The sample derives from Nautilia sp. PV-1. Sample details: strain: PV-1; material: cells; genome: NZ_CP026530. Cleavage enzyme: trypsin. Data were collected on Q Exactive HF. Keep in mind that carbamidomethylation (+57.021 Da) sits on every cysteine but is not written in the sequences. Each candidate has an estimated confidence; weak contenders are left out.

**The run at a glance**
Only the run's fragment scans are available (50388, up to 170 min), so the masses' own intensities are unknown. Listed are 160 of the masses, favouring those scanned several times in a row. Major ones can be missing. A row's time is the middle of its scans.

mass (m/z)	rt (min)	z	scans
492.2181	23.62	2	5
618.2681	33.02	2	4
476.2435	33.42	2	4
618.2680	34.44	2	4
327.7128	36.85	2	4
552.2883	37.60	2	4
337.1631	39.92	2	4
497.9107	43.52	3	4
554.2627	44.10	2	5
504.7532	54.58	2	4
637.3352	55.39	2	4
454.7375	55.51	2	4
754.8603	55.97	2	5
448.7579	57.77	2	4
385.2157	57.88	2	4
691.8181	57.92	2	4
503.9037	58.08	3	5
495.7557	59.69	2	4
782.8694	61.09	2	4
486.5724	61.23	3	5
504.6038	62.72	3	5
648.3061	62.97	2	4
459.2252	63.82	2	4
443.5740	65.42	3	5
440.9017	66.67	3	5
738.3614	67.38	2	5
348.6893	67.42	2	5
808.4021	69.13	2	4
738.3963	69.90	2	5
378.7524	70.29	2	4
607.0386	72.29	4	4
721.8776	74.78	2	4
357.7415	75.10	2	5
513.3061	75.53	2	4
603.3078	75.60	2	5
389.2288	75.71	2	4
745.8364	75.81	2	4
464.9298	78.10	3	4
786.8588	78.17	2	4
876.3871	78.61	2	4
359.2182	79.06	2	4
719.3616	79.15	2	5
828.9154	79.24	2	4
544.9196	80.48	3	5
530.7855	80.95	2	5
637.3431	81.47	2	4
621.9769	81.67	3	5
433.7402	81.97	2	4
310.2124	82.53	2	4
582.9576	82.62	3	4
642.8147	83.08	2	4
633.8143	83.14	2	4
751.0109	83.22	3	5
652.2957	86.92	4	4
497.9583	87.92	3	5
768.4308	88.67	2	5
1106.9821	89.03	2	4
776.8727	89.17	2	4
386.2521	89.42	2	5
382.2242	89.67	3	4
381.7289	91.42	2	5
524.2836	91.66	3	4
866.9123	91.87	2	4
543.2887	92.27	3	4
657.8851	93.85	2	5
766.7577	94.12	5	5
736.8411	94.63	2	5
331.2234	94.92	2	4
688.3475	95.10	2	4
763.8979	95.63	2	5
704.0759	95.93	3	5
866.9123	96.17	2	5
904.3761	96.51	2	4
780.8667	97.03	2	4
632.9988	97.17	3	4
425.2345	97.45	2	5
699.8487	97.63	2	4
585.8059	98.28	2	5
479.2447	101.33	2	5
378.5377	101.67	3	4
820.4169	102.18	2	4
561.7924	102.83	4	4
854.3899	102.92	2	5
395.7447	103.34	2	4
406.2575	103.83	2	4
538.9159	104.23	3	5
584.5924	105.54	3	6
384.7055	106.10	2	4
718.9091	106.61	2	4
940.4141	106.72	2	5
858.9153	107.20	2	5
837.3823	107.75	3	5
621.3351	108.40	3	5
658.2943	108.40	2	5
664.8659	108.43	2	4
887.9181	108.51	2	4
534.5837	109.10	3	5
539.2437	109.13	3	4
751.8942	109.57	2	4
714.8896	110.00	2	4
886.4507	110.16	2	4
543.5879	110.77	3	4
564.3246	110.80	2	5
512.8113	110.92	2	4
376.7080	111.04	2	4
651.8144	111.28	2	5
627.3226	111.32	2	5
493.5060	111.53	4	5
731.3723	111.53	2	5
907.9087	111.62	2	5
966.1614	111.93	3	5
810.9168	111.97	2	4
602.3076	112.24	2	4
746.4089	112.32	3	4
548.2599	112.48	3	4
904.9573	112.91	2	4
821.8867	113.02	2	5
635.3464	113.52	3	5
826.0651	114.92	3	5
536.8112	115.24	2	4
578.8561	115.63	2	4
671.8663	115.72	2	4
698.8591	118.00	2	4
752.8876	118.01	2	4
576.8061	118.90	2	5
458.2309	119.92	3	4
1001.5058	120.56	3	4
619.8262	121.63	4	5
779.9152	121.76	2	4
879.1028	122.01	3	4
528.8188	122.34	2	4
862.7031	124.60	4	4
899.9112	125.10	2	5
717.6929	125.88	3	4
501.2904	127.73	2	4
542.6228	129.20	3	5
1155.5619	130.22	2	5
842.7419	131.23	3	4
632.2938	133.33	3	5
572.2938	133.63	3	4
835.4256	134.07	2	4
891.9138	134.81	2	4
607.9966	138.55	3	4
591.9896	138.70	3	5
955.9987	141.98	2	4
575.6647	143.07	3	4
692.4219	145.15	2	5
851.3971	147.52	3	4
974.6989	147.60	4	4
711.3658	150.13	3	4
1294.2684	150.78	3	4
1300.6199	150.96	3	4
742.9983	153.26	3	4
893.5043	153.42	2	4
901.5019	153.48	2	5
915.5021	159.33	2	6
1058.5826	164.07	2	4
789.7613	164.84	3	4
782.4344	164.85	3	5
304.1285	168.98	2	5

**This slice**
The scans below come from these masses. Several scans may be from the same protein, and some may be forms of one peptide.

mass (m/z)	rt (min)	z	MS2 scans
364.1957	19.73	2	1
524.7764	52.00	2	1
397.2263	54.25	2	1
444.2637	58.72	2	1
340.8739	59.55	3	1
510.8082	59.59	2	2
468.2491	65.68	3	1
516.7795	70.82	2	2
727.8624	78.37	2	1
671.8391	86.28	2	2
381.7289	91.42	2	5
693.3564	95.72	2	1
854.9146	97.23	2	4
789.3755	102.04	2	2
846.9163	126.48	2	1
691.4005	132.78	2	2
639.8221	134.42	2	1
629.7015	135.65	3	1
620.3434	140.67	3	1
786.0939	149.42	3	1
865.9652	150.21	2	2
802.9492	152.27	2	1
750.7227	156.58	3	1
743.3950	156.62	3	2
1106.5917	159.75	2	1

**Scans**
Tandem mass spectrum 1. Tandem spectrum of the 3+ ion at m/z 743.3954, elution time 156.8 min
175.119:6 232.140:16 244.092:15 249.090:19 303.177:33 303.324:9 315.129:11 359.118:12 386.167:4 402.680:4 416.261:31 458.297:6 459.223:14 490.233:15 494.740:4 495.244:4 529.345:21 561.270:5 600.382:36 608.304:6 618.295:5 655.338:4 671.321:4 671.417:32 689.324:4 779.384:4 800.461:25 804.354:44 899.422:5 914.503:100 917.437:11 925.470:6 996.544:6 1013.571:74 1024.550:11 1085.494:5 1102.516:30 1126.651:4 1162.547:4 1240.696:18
Assignments: [(914.503, "y9"), (1013.571, "y10"), (804.354, "b9"), (600.382, "y6"), (303.177, "y3"), (671.417, "y7"), (416.261, "y4"), (1102.516, "b12"), (800.461, "y8"), (529.345, "y5"), (249.090, "b2"), (1240.696, "y12"), (232.140, "y2"), (244.092, "internal-NE"), (490.233, "b5"), (917.437, "b10"), (315.129, "internal-NEA"), (996.544, "y10-17"), (175.119, "y1"), (561.270, "b6"), (1085.494, "b12-17"), (618.295, "b7"), (899.422, "b10-18"), (671.321, "b8-18"), (386.167, "internal-NEAA"), (1126.651, "y11"), (689.324, "b8")]
Best hit: M(ox)TAGLAGADLANIVNEAALLAGR [confident]
Source protein: ATP-dependent zinc metalloprotease FtsH (ftsH, B9L7G5, Nautilia profundicola)

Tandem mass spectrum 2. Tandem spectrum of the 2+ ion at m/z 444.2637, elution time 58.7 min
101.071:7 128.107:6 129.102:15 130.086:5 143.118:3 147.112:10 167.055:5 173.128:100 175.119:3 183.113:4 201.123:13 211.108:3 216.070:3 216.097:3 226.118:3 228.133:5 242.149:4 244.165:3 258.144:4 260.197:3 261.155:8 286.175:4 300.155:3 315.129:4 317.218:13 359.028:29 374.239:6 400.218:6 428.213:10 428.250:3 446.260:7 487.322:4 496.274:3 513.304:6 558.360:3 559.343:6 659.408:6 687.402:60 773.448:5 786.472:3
Assignments: [(173.128, "a2"), (687.402, "y7"), (129.102, "y1-18"), (317.218, "y3"), (201.123, "b2"), (147.112, "y1"), (446.260, "y4"), (559.343, "y5"), (228.133, "internal-VGA"), (130.086, "y1-17"), (183.113, "b2-18"), (258.144, "b3"), (242.149, "internal-GAI"), (428.250, "y4-18"), (300.155, "internal-IEG"), (260.197, "y2"), (786.472, "y8")]
Best hit: TVGAIEGIK [confident]
Source protein: Small ribosomal subunit protein uS11 (rpsK, B9L6T9, Nautilia profundicola)

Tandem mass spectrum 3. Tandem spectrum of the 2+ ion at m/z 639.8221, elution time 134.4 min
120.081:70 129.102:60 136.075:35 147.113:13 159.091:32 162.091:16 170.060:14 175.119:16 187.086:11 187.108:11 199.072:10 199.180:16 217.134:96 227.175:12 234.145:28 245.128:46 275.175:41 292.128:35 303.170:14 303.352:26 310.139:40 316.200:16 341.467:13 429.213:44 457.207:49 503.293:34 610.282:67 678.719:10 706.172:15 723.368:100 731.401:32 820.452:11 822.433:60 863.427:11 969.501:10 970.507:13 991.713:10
Assignments: [(723.368, "y6"), (217.134, "internal-PF-28"), (120.081, "immonium F"), (610.282, "y5"), (129.102, "y1-18"), (822.433, "y7"), (457.207, "b4"), (245.128, "internal-PF"), (429.213, "a4"), (310.139, "b3"), (292.128, "b3-18"), (234.145, "y2"), (147.113, "y1"), (970.507, "y8 13C"), (969.501, "y8")]
Best hit: (pyro)-QTPFVIDNFSK [confident]
Source protein: Methionyl-tRNA formyltransferase (fmt, B9L7X8, Nautilia profundicola)

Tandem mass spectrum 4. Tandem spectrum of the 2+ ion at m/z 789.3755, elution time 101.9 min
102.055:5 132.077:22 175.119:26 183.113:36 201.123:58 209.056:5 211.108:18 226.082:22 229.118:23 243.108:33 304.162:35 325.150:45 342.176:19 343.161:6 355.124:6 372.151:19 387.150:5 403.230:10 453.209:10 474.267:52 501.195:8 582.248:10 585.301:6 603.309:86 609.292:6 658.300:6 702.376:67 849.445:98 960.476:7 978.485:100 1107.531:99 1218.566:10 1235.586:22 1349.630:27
Assignments: [(978.485, "y8"), (1107.531, "y9"), (849.445, "y7"), (603.309, "y5"), (702.376, "y6"), (201.123, "a2"), (474.267, "y4"), (325.150, "b3-18"), (304.162, "y2"), (243.108, "internal-NQ"), (1349.630, "y11"), (175.119, "y1"), (229.118, "b2"), (1235.586, "y10"), (342.176, "internal-VNQ"), (372.151, "internal-NQE"), (211.108, "b2-18"), (582.248, "b5-18"), (403.230, "y3"), (1218.566, "y10-17"), (453.209, "b4-18"), (501.195, "internal-NQEE"), (960.476, "y8-18"), (585.301, "y5-18"), (343.161, "b3"), (609.292, "y10-18^2"), (387.150, "internal-QEE"), (102.055, "a1")]
Best hit: EVNQEEFVEAVER [confident]
Source protein: ATP-dependent zinc metalloprotease FtsH (ftsH, B9L7G5, Nautilia profundicola)

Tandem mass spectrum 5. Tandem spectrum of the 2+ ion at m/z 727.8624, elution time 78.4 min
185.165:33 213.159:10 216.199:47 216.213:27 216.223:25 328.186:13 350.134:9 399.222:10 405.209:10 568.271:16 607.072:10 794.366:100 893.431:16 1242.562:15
Assignments: [(794.366, "y8"), (185.165, "a2"), (568.271, "y6"), (893.431, "y9"), (1242.562, "y12"), (328.186, "b3"), (213.159, "b2"), (405.209, "y5"), (399.222, "b4"), (350.134, "internal-DAY")]
Best hit: IVDAYVPEYGGSGK [confident]
Source protein: N-(5'-phosphoribosyl)anthranilate isomerase (trpF, B9L7P8, Nautilia profundicola)

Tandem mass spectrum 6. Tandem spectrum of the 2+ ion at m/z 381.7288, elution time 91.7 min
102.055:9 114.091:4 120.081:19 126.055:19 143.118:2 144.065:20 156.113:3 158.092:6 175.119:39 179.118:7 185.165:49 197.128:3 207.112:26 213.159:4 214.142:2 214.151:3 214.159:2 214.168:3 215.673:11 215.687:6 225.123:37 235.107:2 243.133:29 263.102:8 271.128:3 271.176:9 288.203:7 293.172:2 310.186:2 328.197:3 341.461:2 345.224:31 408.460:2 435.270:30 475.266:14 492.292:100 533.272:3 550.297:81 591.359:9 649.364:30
Assignments: none
Best hit: none found

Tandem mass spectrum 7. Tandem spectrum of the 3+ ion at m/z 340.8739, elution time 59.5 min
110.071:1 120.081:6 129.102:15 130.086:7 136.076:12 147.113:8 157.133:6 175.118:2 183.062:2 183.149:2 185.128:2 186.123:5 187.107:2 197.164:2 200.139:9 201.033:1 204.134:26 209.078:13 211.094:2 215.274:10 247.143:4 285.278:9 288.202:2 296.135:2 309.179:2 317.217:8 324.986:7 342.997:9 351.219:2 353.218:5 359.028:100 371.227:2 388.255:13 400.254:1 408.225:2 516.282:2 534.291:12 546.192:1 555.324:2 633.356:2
Assignments: [(204.134, "y2"), (129.102, "y1-18"), (388.255, "y4"), (136.076, "immonium Y"), (534.291, "b4"), (317.217, "y3"), (147.113, "y1"), (130.086, "y1-17"), (353.218, "b3-18"), (186.123, "y2-18"), (633.356, "b5"), (516.282, "b4-18"), (371.227, "b3"), (187.107, "y2-17")]
Best hit: KLEYVAIGK [confident]
Source protein: ATP-dependent zinc metalloprotease FtsH (ftsH, B9L7G5, Nautilia profundicola)

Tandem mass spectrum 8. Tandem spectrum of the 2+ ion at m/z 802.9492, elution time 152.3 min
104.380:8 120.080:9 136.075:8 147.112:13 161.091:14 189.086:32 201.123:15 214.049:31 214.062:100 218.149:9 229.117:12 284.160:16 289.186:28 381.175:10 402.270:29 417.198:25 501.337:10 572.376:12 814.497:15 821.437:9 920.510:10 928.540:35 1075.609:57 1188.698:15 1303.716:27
Assignments: [(1075.609, "y10"), (928.540, "y9"), (189.086, "b2"), (402.270, "y4"), (289.186, "y3"), (1303.716, "y12"), (417.198, "b4"), (284.160, "b3-18"), (814.497, "y8"), (201.123, "y2-17"), (1188.698, "y11"), (161.091, "a2"), (147.112, "y1"), (572.376, "y6"), (229.117, "internal-ID"), (501.337, "y5"), (120.080, "immonium F"), (218.149, "y2")]
Best hit: TSIDLFNELAVIAAK [confident]
Source protein: Methionyl-tRNA formyltransferase (fmt, B9L7X8, Nautilia profundicola)

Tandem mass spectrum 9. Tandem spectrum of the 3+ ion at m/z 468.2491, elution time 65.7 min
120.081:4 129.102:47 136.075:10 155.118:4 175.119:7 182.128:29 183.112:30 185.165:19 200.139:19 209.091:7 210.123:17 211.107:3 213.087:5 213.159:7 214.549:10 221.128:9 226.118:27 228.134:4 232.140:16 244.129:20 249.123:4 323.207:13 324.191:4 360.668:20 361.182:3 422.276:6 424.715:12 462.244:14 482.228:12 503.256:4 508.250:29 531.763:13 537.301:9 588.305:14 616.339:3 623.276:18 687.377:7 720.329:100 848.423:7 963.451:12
Assignments: [(720.329, "y6"), (508.250, "y4"), (244.129, "internal-DK"), (360.668, "y6^2"), (200.139, "a2"), (185.165, "internal-VL-28"), (623.276, "y5"), (210.123, "b2-18"), (232.140, "y2"), (462.244, "precursor-18^3"), (588.305, "y10^2"), (531.763, "y9^2"), (323.207, "b3-18"), (963.451, "y8"), (424.715, "y7^2"), (482.228, "y8^2"), (537.301, "b5-18"), (213.159, "internal-VL"), (175.119, "y1"), (848.423, "y7"), (422.276, "b4-18"), (213.087, "internal-PD"), (228.134, "b2"), (120.081, "immonium F"), (324.191, "b3-17"), (361.182, "y3"), (211.107, "b2-17")]
Best hit: QVLVDKPDFEGR [confident]
Source protein: ATP-dependent zinc metalloprotease FtsH (ftsH, B9L7G5, Nautilia profundicola)

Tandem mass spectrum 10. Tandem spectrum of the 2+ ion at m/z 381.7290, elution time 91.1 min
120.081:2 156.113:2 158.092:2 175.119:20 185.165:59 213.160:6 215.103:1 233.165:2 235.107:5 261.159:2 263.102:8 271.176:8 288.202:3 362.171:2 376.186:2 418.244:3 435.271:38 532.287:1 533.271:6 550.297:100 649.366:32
Assignments: [(550.297, "y5"), (185.165, "a2"), (649.366, "y6"), (213.160, "b2"), (533.271, "y5-17"), (120.081, "immonium F")]
Best hit: IVAANFK [possible]
Source protein: Triosephosphate isomerase (tpiA, B9L8C4, Nautilia profundicola), if the peptide is right

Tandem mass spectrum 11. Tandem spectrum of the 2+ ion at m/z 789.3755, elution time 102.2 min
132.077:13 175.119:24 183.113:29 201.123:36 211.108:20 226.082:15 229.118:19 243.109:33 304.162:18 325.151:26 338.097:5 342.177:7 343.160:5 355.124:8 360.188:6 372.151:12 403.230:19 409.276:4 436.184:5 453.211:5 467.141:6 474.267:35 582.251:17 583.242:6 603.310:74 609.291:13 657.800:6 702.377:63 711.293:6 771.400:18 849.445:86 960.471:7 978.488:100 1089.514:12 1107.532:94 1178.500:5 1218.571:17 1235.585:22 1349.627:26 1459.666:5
The same precursor as scan 4 and at about the same time. The peaks in common include that scan's y4, y5, y6, y7, y8, y9, y10 and y11.
Assignments: [(978.488, "y8"), (1107.532, "y9"), (849.445, "y7"), (603.310, "y5"), (702.377, "y6"), (201.123, "a2"), (474.267, "y4"), (243.109, "internal-NQ"), (1349.627, "y11"), (325.151, "b3-18"), (175.119, "y1"), (1235.585, "y10"), (211.108, "b2-18"), (229.118, "b2"), (403.230, "y3"), (304.162, "y2"), (582.251, "b5-18"), (1218.571, "y10-17"), (609.291, "y10-18^2"), (1089.514, "y9-18"), (372.151, "internal-NQE"), (960.471, "y8-18"), (342.177, "internal-VNQ"), (583.242, "b5-17"), (711.293, "b6-18"), (453.211, "b4-18"), (343.160, "b3")]
Best hit: EVNQEEFVEAVER [confident]
Source protein: ATP-dependent zinc metalloprotease FtsH (ftsH, B9L7G5, Nautilia profundicola)

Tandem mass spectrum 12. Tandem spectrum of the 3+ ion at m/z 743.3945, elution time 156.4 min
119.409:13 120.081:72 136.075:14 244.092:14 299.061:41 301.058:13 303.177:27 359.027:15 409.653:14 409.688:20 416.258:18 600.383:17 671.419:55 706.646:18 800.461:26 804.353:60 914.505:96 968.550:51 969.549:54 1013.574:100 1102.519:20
The same precursor as scan 1 and at about the same time. Recurring here: scan 1's b12, y3, y4, y6, y7, y8, y9 and y10.
Assignments: [(1013.574, "y10"), (914.505, "y9"), (804.353, "b9"), (671.419, "y7"), (303.177, "y3"), (800.461, "y8"), (1102.519, "b12"), (416.258, "y4"), (600.383, "y6"), (244.092, "internal-NE")]
Best hit: M(ox)TAGLAGADLANIVNEAALLAGR [probable]
Source protein: ATP-dependent zinc metalloprotease FtsH (ftsH, B9L7G5, Nautilia profundicola)

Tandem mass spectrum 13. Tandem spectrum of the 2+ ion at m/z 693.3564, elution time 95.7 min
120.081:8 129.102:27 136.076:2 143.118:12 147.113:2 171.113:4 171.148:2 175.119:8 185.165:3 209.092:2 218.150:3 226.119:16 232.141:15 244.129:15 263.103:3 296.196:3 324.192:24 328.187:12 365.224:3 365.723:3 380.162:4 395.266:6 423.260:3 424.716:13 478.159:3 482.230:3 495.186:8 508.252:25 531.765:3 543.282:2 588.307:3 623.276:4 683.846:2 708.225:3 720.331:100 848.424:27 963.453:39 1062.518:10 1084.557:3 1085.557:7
Against scan 9, the neutral mass is about 17.03 Da lighter. Shared peaks include that scan's y5, y6, y7, y7^2, y8, y8^2, y9^2 and y10^2.
Assignments: [(720.331, "y6"), (963.453, "y8"), (848.424, "y7"), (508.252, "y4"), (324.192, "b3"), (232.141, "y2"), (244.129, "internal-DK"), (424.716, "y7^2"), (328.187, "internal-LVD"), (1062.518, "y9"), (175.119, "y1"), (120.081, "immonium F"), (395.266, "a4"), (623.276, "y5"), (531.765, "y9^2"), (423.260, "b4"), (482.230, "y8^2"), (588.307, "y10^2"), (296.196, "a3"), (263.103, "internal-DF")]
Best hit: (pyro)-QVLVDKPDFEGR [confident]
Source protein: ATP-dependent zinc metalloprotease FtsH (ftsH, B9L7G5, Nautilia profundicola)

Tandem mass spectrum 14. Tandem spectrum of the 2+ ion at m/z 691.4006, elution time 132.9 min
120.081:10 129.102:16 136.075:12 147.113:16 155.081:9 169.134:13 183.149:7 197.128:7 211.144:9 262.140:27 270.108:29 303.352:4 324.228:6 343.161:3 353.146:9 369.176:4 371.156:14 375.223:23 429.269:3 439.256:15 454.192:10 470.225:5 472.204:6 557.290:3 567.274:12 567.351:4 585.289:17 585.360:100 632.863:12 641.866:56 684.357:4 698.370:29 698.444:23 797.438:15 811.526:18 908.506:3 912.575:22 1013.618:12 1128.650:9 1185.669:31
Assignments: [(585.360, "y5"), (641.866, "y12^2"), (1185.669, "y11"), (270.108, "internal-PGD"), (262.140, "y2"), (698.444, "y6"), (375.223, "y3"), (912.575, "y8"), (811.526, "y7"), (585.289, "internal-PGDTTL"), (147.113, "y1"), (129.102, "y1-18"), (797.438, "b8"), (439.256, "internal-PLLD"), (371.156, "internal-PGDT"), (169.134, "a2"), (1013.618, "y9"), (632.863, "y12-18^2"), (155.081, "internal-PG"), (1128.650, "y10"), (211.144, "internal-IP"), (197.128, "b2"), (183.149, "internal-IP-28"), (324.228, "internal-LIP"), (472.204, "internal-PGDTT"), (470.225, "b5"), (567.351, "y5-18"), (369.176, "b4"), (684.357, "b7"), (429.269, "internal-TTLI")]
Best hit: VPGDTTLIPLLDK [confident]
Source protein: ATP-dependent zinc metalloprotease FtsH (ftsH, B9L7G5, Nautilia profundicola)

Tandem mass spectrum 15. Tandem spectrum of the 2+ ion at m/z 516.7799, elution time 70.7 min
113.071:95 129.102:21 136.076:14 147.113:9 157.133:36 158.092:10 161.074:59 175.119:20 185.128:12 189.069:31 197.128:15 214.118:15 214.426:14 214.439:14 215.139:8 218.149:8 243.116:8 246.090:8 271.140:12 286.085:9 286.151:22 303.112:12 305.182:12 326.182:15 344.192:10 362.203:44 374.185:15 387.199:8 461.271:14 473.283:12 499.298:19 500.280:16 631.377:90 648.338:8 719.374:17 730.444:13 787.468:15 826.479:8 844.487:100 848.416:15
Assignments: [(844.487, "y10"), (631.377, "y7"), (161.074, "a2"), (362.203, "y4"), (189.069, "b2"), (129.102, "y1-18"), (500.280, "y6-18"), (787.468, "y9"), (214.118, "internal-GGV"), (461.271, "y5"), (730.444, "y8"), (303.112, "b4"), (305.182, "y3"), (344.192, "y4-18"), (147.113, "y1"), (218.149, "y2"), (246.090, "b3"), (826.479, "y10-18")]
Best hit: GMGGVLGVGSAK [confident]
Source protein: ATP-dependent zinc metalloprotease FtsH (ftsH, B9L7G5, Nautilia profundicola)

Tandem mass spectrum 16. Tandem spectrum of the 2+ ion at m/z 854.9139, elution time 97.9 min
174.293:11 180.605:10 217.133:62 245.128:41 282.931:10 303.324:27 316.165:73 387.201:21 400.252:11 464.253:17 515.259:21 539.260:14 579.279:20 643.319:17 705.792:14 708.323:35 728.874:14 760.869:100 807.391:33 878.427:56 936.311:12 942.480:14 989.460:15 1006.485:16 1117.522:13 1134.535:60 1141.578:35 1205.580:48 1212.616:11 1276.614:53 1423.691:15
Assignments: [(760.869, "y14^2"), (316.165, "internal-PFA"), (217.133, "internal-PF-28"), (1134.535, "y10"), (878.427, "y8"), (1276.614, "y12"), (1205.580, "y11"), (245.128, "internal-PF"), (1141.578, "y11-64"), (708.323, "y6"), (807.391, "y7"), (515.259, "internal-PFAAQ"), (387.201, "internal-PFAA"), (579.279, "y5"), (464.253, "y4"), (643.319, "internal-PFAAQQ"), (1006.485, "y9"), (1423.691, "y13"), (989.460, "y9-17"), (728.874, "y14-64^2"), (1117.522, "y10-17"), (1212.616, "y12-64"), (400.252, "y4-64")]
Best hit: STPFAAQQAVEDVM(ox)AK [confident]
Source protein: Small ribosomal subunit protein uS11 (rpsK, B9L6T9, Nautilia profundicola)

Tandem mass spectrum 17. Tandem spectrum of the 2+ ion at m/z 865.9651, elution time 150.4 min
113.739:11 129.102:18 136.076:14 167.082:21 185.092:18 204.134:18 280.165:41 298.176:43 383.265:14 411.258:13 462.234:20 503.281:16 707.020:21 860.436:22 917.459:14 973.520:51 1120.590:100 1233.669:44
Assignments: [(1120.590, "y10"), (973.520, "y9"), (1233.669, "y11"), (298.176, "internal-PSI"), (280.165, "internal-PSI-18"), (860.436, "y8"), (167.082, "internal-PS-18"), (204.134, "y2"), (185.092, "internal-PS"), (129.102, "y1-18"), (503.281, "y5"), (411.258, "internal-PSII")]
Best hit: EAPSIIFIDEIDAIGK [probable]
Source protein: ATP-dependent zinc metalloprotease FtsH (ftsH, B9L7G5, Nautilia profundicola)

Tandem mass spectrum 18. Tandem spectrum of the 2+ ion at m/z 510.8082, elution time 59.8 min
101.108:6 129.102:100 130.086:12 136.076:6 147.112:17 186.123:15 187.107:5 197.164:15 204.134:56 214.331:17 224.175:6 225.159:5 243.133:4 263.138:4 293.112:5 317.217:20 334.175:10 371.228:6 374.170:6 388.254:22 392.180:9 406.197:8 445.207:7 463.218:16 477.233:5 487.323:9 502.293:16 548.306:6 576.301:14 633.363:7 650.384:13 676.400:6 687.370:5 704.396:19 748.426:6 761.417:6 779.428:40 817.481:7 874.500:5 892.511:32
The same neutral mass as scan 7, at another charge and at about the same time. The peaks in common include scan 7's b3, b5, y1, y2, y3 and y4.
Assignments: [(129.102, "y1-18"), (204.134, "y2"), (779.428, "y7"), (892.511, "y8"), (388.254, "y4"), (317.217, "y3"), (704.396, "b6"), (147.112, "y1"), (463.218, "internal-EYVA"), (502.293, "precursor-17^2"), (186.123, "y2-18"), (650.384, "y6"), (130.086, "y1-17"), (334.175, "internal-YVA"), (392.180, "internal-EYV"), (487.323, "y5"), (406.197, "internal-LEY"), (817.481, "b7"), (633.363, "b5"), (676.400, "a6"), (374.170, "internal-EYV-18"), (761.417, "y7-18"), (224.175, "b2-18"), (136.076, "immonium Y"), (101.108, "a1"), (371.228, "b3"), (293.112, "internal-EY"), (874.500, "b8"), (225.159, "b2-17"), (187.107, "y2-17"), (687.370, "b6-17"), (263.138, "internal-YV"), (243.133, "internal-LE")]
Best hit: KLEYVAIGK [confident]
Source protein: ATP-dependent zinc metalloprotease FtsH (ftsH, B9L7G5, Nautilia profundicola)

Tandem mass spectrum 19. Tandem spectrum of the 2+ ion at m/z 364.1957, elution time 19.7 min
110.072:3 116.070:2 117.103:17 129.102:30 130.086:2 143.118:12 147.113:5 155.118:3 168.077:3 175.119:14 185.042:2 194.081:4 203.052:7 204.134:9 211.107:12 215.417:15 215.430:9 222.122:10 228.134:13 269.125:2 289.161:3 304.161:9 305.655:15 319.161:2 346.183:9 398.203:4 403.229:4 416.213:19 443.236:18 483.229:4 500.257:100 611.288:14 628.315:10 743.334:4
Assignments: [(500.257, "y6"), (443.236, "y5"), (175.119, "y1"), (611.288, "y7-17"), (228.134, "b2"), (211.107, "b2-17"), (628.315, "y7"), (222.122, "y5^2"), (346.183, "y4"), (483.229, "y6-17"), (289.161, "y3"), (269.125, "internal-GPGG")]
Best hit: VQGPGGGR [confident]
Source protein: Small ribosomal subunit protein uS11 (rpsK, B9L6T9, Nautilia profundicola)

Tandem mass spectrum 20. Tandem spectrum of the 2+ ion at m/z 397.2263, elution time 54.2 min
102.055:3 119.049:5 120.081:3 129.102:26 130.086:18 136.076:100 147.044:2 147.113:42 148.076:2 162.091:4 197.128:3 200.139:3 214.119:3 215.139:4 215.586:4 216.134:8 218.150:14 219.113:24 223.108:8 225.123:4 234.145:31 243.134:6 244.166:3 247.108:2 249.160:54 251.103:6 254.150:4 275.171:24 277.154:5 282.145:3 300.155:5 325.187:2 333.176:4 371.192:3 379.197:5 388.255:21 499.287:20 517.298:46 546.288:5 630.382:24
Assignments: [(136.076, "immonium Y"), (249.160, "a2"), (517.298, "y5"), (147.113, "y1"), (129.102, "y1-18"), (275.171, "y3"), (630.382, "y6"), (388.255, "y4"), (499.287, "y5-18"), (130.086, "y1-17"), (218.150, "y2"), (243.134, "internal-IE"), (300.155, "internal-ELG"), (277.154, "b2"), (225.123, "internal-IE-18"), (215.139, "internal-IE-28"), (282.145, "internal-ELG-18"), (371.192, "internal-ELGA"), (102.055, "immonium E"), (200.139, "y2-18")]
Best hit: YIELGAK [confident]
Source protein: ATP-dependent zinc metalloprotease FtsH (ftsH, B9L7G5, Nautilia profundicola)

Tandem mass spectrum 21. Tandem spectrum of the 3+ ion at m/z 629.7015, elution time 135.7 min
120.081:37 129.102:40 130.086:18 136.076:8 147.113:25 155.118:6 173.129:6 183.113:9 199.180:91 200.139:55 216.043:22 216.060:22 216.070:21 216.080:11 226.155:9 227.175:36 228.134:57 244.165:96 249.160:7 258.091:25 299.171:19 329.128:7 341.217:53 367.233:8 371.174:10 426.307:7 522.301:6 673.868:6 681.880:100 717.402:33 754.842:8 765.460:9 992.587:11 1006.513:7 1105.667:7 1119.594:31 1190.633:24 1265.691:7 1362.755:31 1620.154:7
Assignments: [(681.880, "y12^2"), (244.165, "y2"), (199.180, "a2"), (228.134, "internal-LN"), (200.139, "internal-LN-28"), (341.217, "b3"), (129.102, "y1-18"), (227.175, "b2"), (717.402, "y13^2"), (1362.755, "y12"), (258.091, "internal-PC"), (147.113, "y1"), (299.171, "internal-NIA"), (130.086, "y1-17"), (992.587, "y9"), (371.174, "internal-PCI"), (226.155, "y2-18"), (765.460, "y7"), (1265.691, "y11"), (1105.667, "y10"), (329.128, "internal-APC")]
Best hit: ILNIAPCINLHASLLPK [confident]
Source protein: Methionyl-tRNA formyltransferase (fmt, B9L7X8, Nautilia profundicola)

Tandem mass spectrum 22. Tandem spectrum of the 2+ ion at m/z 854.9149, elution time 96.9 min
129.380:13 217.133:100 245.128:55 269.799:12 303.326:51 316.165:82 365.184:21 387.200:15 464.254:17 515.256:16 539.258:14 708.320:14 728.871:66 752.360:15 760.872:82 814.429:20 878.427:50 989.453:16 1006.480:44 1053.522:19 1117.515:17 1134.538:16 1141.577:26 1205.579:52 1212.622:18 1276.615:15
Same precursor as scan 16. Shared peaks include that scan's y4, y6, y8, y9, y10, y11, y12 and y14^2.
Assignments: [(217.133, "internal-PF-28"), (316.165, "internal-PFA"), (760.872, "y14^2"), (728.871, "y14-64^2"), (245.128, "internal-PF"), (1205.579, "y11"), (878.427, "y8"), (1006.480, "y9"), (1141.577, "y11-64"), (365.184, "y3"), (814.429, "y8-64"), (1212.622, "y12-64"), (464.254, "y4"), (1117.515, "y10-17"), (1134.538, "y10"), (515.256, "internal-PFAAQ"), (989.453, "y9-17"), (752.360, "y14-17^2"), (387.200, "internal-PFAA"), (1276.615, "y12"), (708.320, "y6")]
Best hit: STPFAAQQAVEDVM(ox)AK [confident]
Source protein: Small ribosomal subunit protein uS11 (rpsK, B9L6T9, Nautilia profundicola)

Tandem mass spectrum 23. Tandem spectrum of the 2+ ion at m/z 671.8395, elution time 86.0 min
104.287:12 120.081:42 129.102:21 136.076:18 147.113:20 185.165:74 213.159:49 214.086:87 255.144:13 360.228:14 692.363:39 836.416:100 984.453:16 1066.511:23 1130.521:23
Assignments: [(836.416, "y8"), (185.165, "a2"), (213.159, "b2"), (120.081, "immonium F"), (692.363, "y6"), (1130.521, "y10"), (129.102, "y1-18"), (147.113, "y1"), (136.076, "immonium Y"), (360.228, "b3")]
Best hit: IVFM(ox)GSPDYAVK [probable]
Source protein: Methionyl-tRNA formyltransferase (fmt, B9L7X8, Nautilia profundicola)

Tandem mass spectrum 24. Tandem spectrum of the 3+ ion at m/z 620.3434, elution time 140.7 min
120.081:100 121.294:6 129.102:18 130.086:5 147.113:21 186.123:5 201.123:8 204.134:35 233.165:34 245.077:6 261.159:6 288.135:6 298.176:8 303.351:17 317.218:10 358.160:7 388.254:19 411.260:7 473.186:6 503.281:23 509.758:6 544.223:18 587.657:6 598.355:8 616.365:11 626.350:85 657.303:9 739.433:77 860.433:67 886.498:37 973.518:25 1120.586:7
Compared with scan 17, the neutral mass is about 128.09 Da heavier. The peaks in common include that scan's y2, y5, y8, y9 and y10.
Assignments: [(120.081, "immonium F"), (626.350, "b6"), (739.433, "b7"), (860.433, "y8"), (886.498, "b8"), (204.134, "y2"), (233.165, "internal-IF-28"), (973.518, "y9"), (503.281, "y5"), (147.113, "y1"), (388.254, "y4"), (129.102, "y1-18"), (616.365, "y6"), (317.218, "y3"), (298.176, "internal-PSI"), (598.355, "y6-18"), (201.123, "internal-SI"), (411.260, "internal-PSII"), (1120.586, "y10"), (358.160, "internal-IDE"), (245.077, "internal-DE"), (473.186, "internal-DEID"), (261.159, "internal-IF"), (130.086, "y1-17"), (186.123, "y2-18")]
Best hit: KEAPSIIFIDEIDAIGK [confident]
Source protein: ATP-dependent zinc metalloprotease FtsH (ftsH, B9L7G5, Nautilia profundicola)

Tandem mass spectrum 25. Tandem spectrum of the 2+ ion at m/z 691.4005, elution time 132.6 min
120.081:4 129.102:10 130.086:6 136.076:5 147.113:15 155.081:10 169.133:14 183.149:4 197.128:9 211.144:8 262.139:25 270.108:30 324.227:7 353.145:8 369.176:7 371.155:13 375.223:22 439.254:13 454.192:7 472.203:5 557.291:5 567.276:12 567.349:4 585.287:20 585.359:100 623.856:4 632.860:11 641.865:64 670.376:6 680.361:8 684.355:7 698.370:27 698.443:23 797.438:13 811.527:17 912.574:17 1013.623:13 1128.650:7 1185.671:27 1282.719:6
Same precursor as scan 14 and at about the same time. The peaks in common include that scan's y5, y6, y7, y8, y9, y10, y11 and y12^2.
Assignments: [(585.359, "y5"), (641.865, "y12^2"), (270.108, "internal-PGD"), (1185.671, "y11"), (262.139, "y2"), (698.443, "y6"), (375.223, "y3"), (585.287, "internal-PGDTTL"), (912.574, "y8"), (811.527, "y7"), (147.113, "y1"), (169.133, "a2"), (371.155, "internal-PGDT"), (1013.623, "y9"), (439.254, "internal-PLLD"), (797.438, "b8"), (632.860, "y12-18^2"), (155.081, "internal-PG"), (129.102, "y1-18"), (197.128, "b2"), (211.144, "internal-IP"), (1128.650, "y10"), (684.355, "b7"), (369.176, "b4"), (324.227, "internal-LIP"), (130.086, "y1-17"), (1282.719, "y12"), (472.203, "internal-PGDTT"), (567.349, "y5-18"), (183.149, "internal-IP-28")]
Best hit: VPGDTTLIPLLDK [confident]
Source protein: ATP-dependent zinc metalloprotease FtsH (ftsH, B9L7G5, Nautilia profundicola)

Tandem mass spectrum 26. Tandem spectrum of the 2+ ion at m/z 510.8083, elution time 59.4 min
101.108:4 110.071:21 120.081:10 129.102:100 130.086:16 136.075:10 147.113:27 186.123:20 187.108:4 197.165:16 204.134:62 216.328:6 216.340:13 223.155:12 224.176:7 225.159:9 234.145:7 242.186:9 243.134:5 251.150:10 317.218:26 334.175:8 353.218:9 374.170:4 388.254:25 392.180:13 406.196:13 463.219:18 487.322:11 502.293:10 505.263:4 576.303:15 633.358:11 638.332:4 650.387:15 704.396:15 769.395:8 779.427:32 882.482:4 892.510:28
The same precursor as scan 18 and at about the same time. Shared peaks include that scan's y1, y2, y3, y4, y5, y6, y7 and y8.
Assignments: [(129.102, "y1-18"), (204.134, "y2"), (779.427, "y7"), (892.510, "y8"), (147.113, "y1"), (317.218, "y3"), (388.254, "y4"), (186.123, "y2-18"), (463.219, "internal-EYVA"), (130.086, "y1-17"), (650.387, "y6"), (704.396, "b6"), (392.180, "internal-EYV"), (406.196, "internal-LEY"), (633.358, "b5"), (487.322, "y5"), (502.293, "precursor-17^2"), (136.075, "immonium Y"), (242.186, "b2"), (225.159, "b2-17"), (353.218, "b3-18"), (334.175, "internal-YVA"), (224.176, "b2-18"), (243.134, "internal-LE"), (374.170, "internal-EYV-18"), (505.263, "internal-LEYV"), (101.108, "a1"), (187.108, "y2-17")]
Best hit: KLEYVAIGK [confident]
Source protein: ATP-dependent zinc metalloprotease FtsH (ftsH, B9L7G5, Nautilia profundicola)

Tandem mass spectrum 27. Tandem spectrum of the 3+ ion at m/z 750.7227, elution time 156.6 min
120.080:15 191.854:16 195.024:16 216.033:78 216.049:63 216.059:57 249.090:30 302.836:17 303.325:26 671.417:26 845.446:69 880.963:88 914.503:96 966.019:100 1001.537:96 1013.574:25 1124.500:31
Assignments: [(966.019, "y20^2"), (1001.537, "y21^2"), (914.503, "y9"), (880.963, "y18^2"), (845.446, "y17^2"), (1124.500, "b12"), (249.090, "b2"), (671.417, "y7"), (1013.574, "y10")]
Best hit: M(ox)TAGLAGADLANIVNEAALLAGR + a sodium ion in place of a proton (+21.982 Da) (site open) [possible]
Source protein: ATP-dependent zinc metalloprotease FtsH (ftsH, B9L7G5, Nautilia profundicola), if the peptide is right

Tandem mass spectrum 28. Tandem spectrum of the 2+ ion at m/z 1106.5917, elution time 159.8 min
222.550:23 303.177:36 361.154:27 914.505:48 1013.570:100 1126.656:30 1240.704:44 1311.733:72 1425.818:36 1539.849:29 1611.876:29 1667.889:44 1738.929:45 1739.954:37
Against scan 12, this peptide measures about 15.99 Da lighter. The peaks in common include scan 12's y3, y9 and y10.
Assignments: [(1013.570, "y10"), (1311.733, "y13"), (914.505, "y9"), (1738.929, "y18"), (1667.889, "y17"), (1240.704, "y12"), (303.177, "y3"), (1126.656, "y11"), (1539.849, "y15"), (361.154, "b4")]
Best hit: MTAGLAGADLANIVNEAALLAGR [probable]
Source protein: ATP-dependent zinc metalloprotease FtsH (ftsH, B9L7G5, Nautilia profundicola)

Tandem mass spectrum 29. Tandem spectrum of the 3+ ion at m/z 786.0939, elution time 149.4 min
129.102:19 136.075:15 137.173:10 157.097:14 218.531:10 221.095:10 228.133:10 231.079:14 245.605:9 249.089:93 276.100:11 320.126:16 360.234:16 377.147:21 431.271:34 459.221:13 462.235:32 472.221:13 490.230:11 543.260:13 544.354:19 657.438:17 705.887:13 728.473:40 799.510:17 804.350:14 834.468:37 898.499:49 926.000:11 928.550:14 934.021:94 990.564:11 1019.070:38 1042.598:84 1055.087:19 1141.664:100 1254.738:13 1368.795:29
Compared with scan 1, the neutral mass is about 128.10 Da heavier. Recurring here: that scan's b2, b5 and b9. Shifted by that mass: scan 1's y2 to 360.234 (y3 here), y3 to 431.271 (y4 here), y4 to 544.354 (y5 here), y5 to 657.438 (y6 here), y6 to 728.473 (y7 here).
Assignments: [(1141.664, "y11"), (934.021, "y19^2"), (249.089, "b2"), (1042.598, "y10"), (898.499, "y18^2"), (728.473, "y7"), (1019.070, "y21^2"), (834.468, "y16^2"), (431.271, "y4"), (462.235, "a5"), (1368.795, "y13"), (377.147, "b4"), (129.102, "y1-18"), (544.354, "y5"), (799.510, "y8"), (657.438, "y6"), (360.234, "y3"), (320.126, "b3"), (231.079, "b2-18"), (804.350, "b9"), (928.550, "y9"), (1254.738, "y12"), (543.260, "b6-18"), (472.221, "b5-18"), (990.564, "y20^2"), (490.230, "b5"), (221.095, "a2"), (228.133, "internal-NI")]
Best hit: M(ox)TAGLAGADLANIVNEAALLAGRK [confident]
Source protein: ATP-dependent zinc metalloprotease FtsH (ftsH, B9L7G5, Nautilia profundicola)

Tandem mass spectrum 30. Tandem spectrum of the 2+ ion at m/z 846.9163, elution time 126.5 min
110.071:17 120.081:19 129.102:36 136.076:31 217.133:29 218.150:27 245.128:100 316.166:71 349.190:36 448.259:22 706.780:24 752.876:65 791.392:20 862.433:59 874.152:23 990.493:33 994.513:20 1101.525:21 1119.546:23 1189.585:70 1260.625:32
Relative to scan 16, the neutral mass is about 16.00 Da lighter. Moved by the same mass: that scan's y4 to 448.259, y7 to 791.392, y8 to 862.433, y9 to 990.493, y11 to 1189.585.
Assignments: [(245.128, "internal-PF"), (316.166, "internal-PFA"), (1189.585, "y11"), (752.876, "y14^2"), (862.433, "y8"), (349.190, "y3"), (129.102, "y1-18"), (990.493, "y9"), (1260.625, "y12"), (217.133, "internal-PF-28"), (218.150, "y2"), (448.259, "y4"), (1101.525, "y10-17"), (791.392, "y7"), (120.081, "immonium F")]
Best hit: STPFAAQQAVEDVMAK [confident]
Source protein: Small ribosomal subunit protein uS11 (rpsK, B9L6T9, Nautilia profundicola)

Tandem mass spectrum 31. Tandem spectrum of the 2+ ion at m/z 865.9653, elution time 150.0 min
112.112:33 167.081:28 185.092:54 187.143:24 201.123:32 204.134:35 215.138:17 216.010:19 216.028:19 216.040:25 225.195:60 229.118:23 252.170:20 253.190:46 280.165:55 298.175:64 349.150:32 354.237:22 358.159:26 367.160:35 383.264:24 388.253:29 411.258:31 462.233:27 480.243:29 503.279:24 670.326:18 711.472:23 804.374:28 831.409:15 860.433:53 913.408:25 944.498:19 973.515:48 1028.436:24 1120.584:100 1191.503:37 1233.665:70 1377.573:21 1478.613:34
Same precursor as scan 17 and at about the same time. Shared peaks include that scan's y2, y5, y8, y9, y10 and y11.
Assignments: [(1120.584, "y10"), (1233.665, "y11"), (298.175, "internal-PSI"), (280.165, "internal-PSI-18"), (860.433, "y8"), (973.515, "y9"), (367.160, "b4-18"), (204.134, "y2"), (411.258, "internal-PSII"), (388.253, "y4"), (480.243, "b5-18"), (358.159, "internal-IDE"), (503.279, "y5")]
Best hit: EAPSIIFIDEIDAIGK [probable]
Source protein: ATP-dependent zinc metalloprotease FtsH (ftsH, B9L7G5, Nautilia profundicola)

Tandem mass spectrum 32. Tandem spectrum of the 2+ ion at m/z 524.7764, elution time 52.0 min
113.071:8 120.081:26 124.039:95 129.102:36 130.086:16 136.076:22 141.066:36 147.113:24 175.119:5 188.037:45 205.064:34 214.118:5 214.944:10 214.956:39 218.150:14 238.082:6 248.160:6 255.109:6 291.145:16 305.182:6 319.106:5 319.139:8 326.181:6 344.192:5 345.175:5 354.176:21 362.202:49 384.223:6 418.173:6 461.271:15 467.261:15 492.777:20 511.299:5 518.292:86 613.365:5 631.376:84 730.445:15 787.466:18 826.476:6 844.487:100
Relative to scan 15, this peptide measures about 15.99 Da heavier. The peaks in common include scan 15's y2, y3, y4, y5, y7, y8, y9 and y10. Shifted by that mass: that scan's b2 to 205.064, b4 to 319.106.
Assignments: [(844.487, "y10"), (518.292, "y6"), (631.376, "y7"), (362.202, "y4"), (141.066, "b2-64"), (129.102, "y1-18"), (205.064, "b2"), (147.113, "y1"), (354.176, "b5-64"), (492.777, "precursor-64^2"), (787.466, "y9"), (130.086, "y1-17"), (730.445, "y8"), (467.261, "b6-64"), (461.271, "y5"), (218.150, "y2"), (418.173, "b5"), (255.109, "b4-64"), (826.476, "y10-18"), (305.182, "y3"), (613.365, "y7-18"), (214.118, "internal-GGV"), (319.106, "b4"), (344.192, "y4-18"), (345.175, "y4-17")]
Best hit: GM(ox)GGVLGVGSAK [confident]
Source protein: ATP-dependent zinc metalloprotease FtsH (ftsH, B9L7G5, Nautilia profundicola)

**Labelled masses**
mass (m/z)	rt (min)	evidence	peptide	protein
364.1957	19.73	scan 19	VQGPGGGR	rpsK
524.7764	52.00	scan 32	GM(ox)GGVLGVGSAK	ftsH
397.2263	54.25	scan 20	YIELGAK	ftsH
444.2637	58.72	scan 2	TVGAIEGIK	rpsK
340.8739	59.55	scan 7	KLEYVAIGK	ftsH
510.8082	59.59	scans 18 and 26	KLEYVAIGK	ftsH
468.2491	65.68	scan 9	QVLVDKPDFEGR	ftsH
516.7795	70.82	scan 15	GMGGVLGVGSAK	ftsH
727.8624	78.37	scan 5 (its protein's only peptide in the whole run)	IVDAYVPEYGGSGK	trpF (rests on one peptide)
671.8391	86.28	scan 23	IVFM(ox)GSPDYAVK	fmt
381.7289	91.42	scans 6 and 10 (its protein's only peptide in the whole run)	IVAANFK (only a guess)	tpiA, if the peptide is right (rests on one peptide)
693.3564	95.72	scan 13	(pyro)-QVLVDKPDFEGR	ftsH
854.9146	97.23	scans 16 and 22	STPFAAQQAVEDVM(ox)AK	rpsK
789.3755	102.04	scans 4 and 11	EVNQEEFVEAVER	ftsH
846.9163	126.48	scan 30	STPFAAQQAVEDVMAK	rpsK
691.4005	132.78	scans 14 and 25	VPGDTTLIPLLDK	ftsH
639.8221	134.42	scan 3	(pyro)-QTPFVIDNFSK	fmt
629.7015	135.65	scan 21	ILNIAPCINLHASLLPK	fmt
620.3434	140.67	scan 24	KEAPSIIFIDEIDAIGK	ftsH
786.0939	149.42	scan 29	M(ox)TAGLAGADLANIVNEAALLAGRK	ftsH
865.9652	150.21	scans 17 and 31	EAPSIIFIDEIDAIGK	ftsH
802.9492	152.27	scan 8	TSIDLFNELAVIAAK	fmt
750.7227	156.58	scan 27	M(ox)TAGLAGADLANIVNEAALLAGR plus a sodium ion in place of a proton (+21.982 Da), site not determined (only a guess)	ftsH, if the peptide is right
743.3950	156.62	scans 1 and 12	M(ox)TAGLAGADLANIVNEAALLAGR	ftsH
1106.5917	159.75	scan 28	MTAGLAGADLANIVNEAALLAGR	ftsH

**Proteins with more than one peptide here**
- Scans 1, 4, 7, 9, 11, 12, 13, 14, 15, 17, 18, 20, 24, 25, 26, 28, 29, 31 and 32: 10 peptides of ATP-dependent zinc metalloprotease FtsH (ftsH, B9L7G5, Nautilia profundicola). These scans cover residues 70-78, 96-108, 150-161, 199-205, 264-280, 339-350, 375-398 and 402-414 of its 640 residues. Scan 27 may belong here too.
- Scans 2, 16, 19, 22 and 30: 3 peptides of Small ribosomal subunit protein uS11 (rpsK, B9L6T9, Nautilia profundicola). These scans cover residues 58-73, 86-93 and 99-107 of its 130 residues.
- Scans 3, 8, 21 and 23: 4 peptides of Methionyl-tRNA formyltransferase (fmt, B9L7X8, Nautilia profundicola). These scans cover residues 3-14, 91-107 and 153-178 of its 294 residues.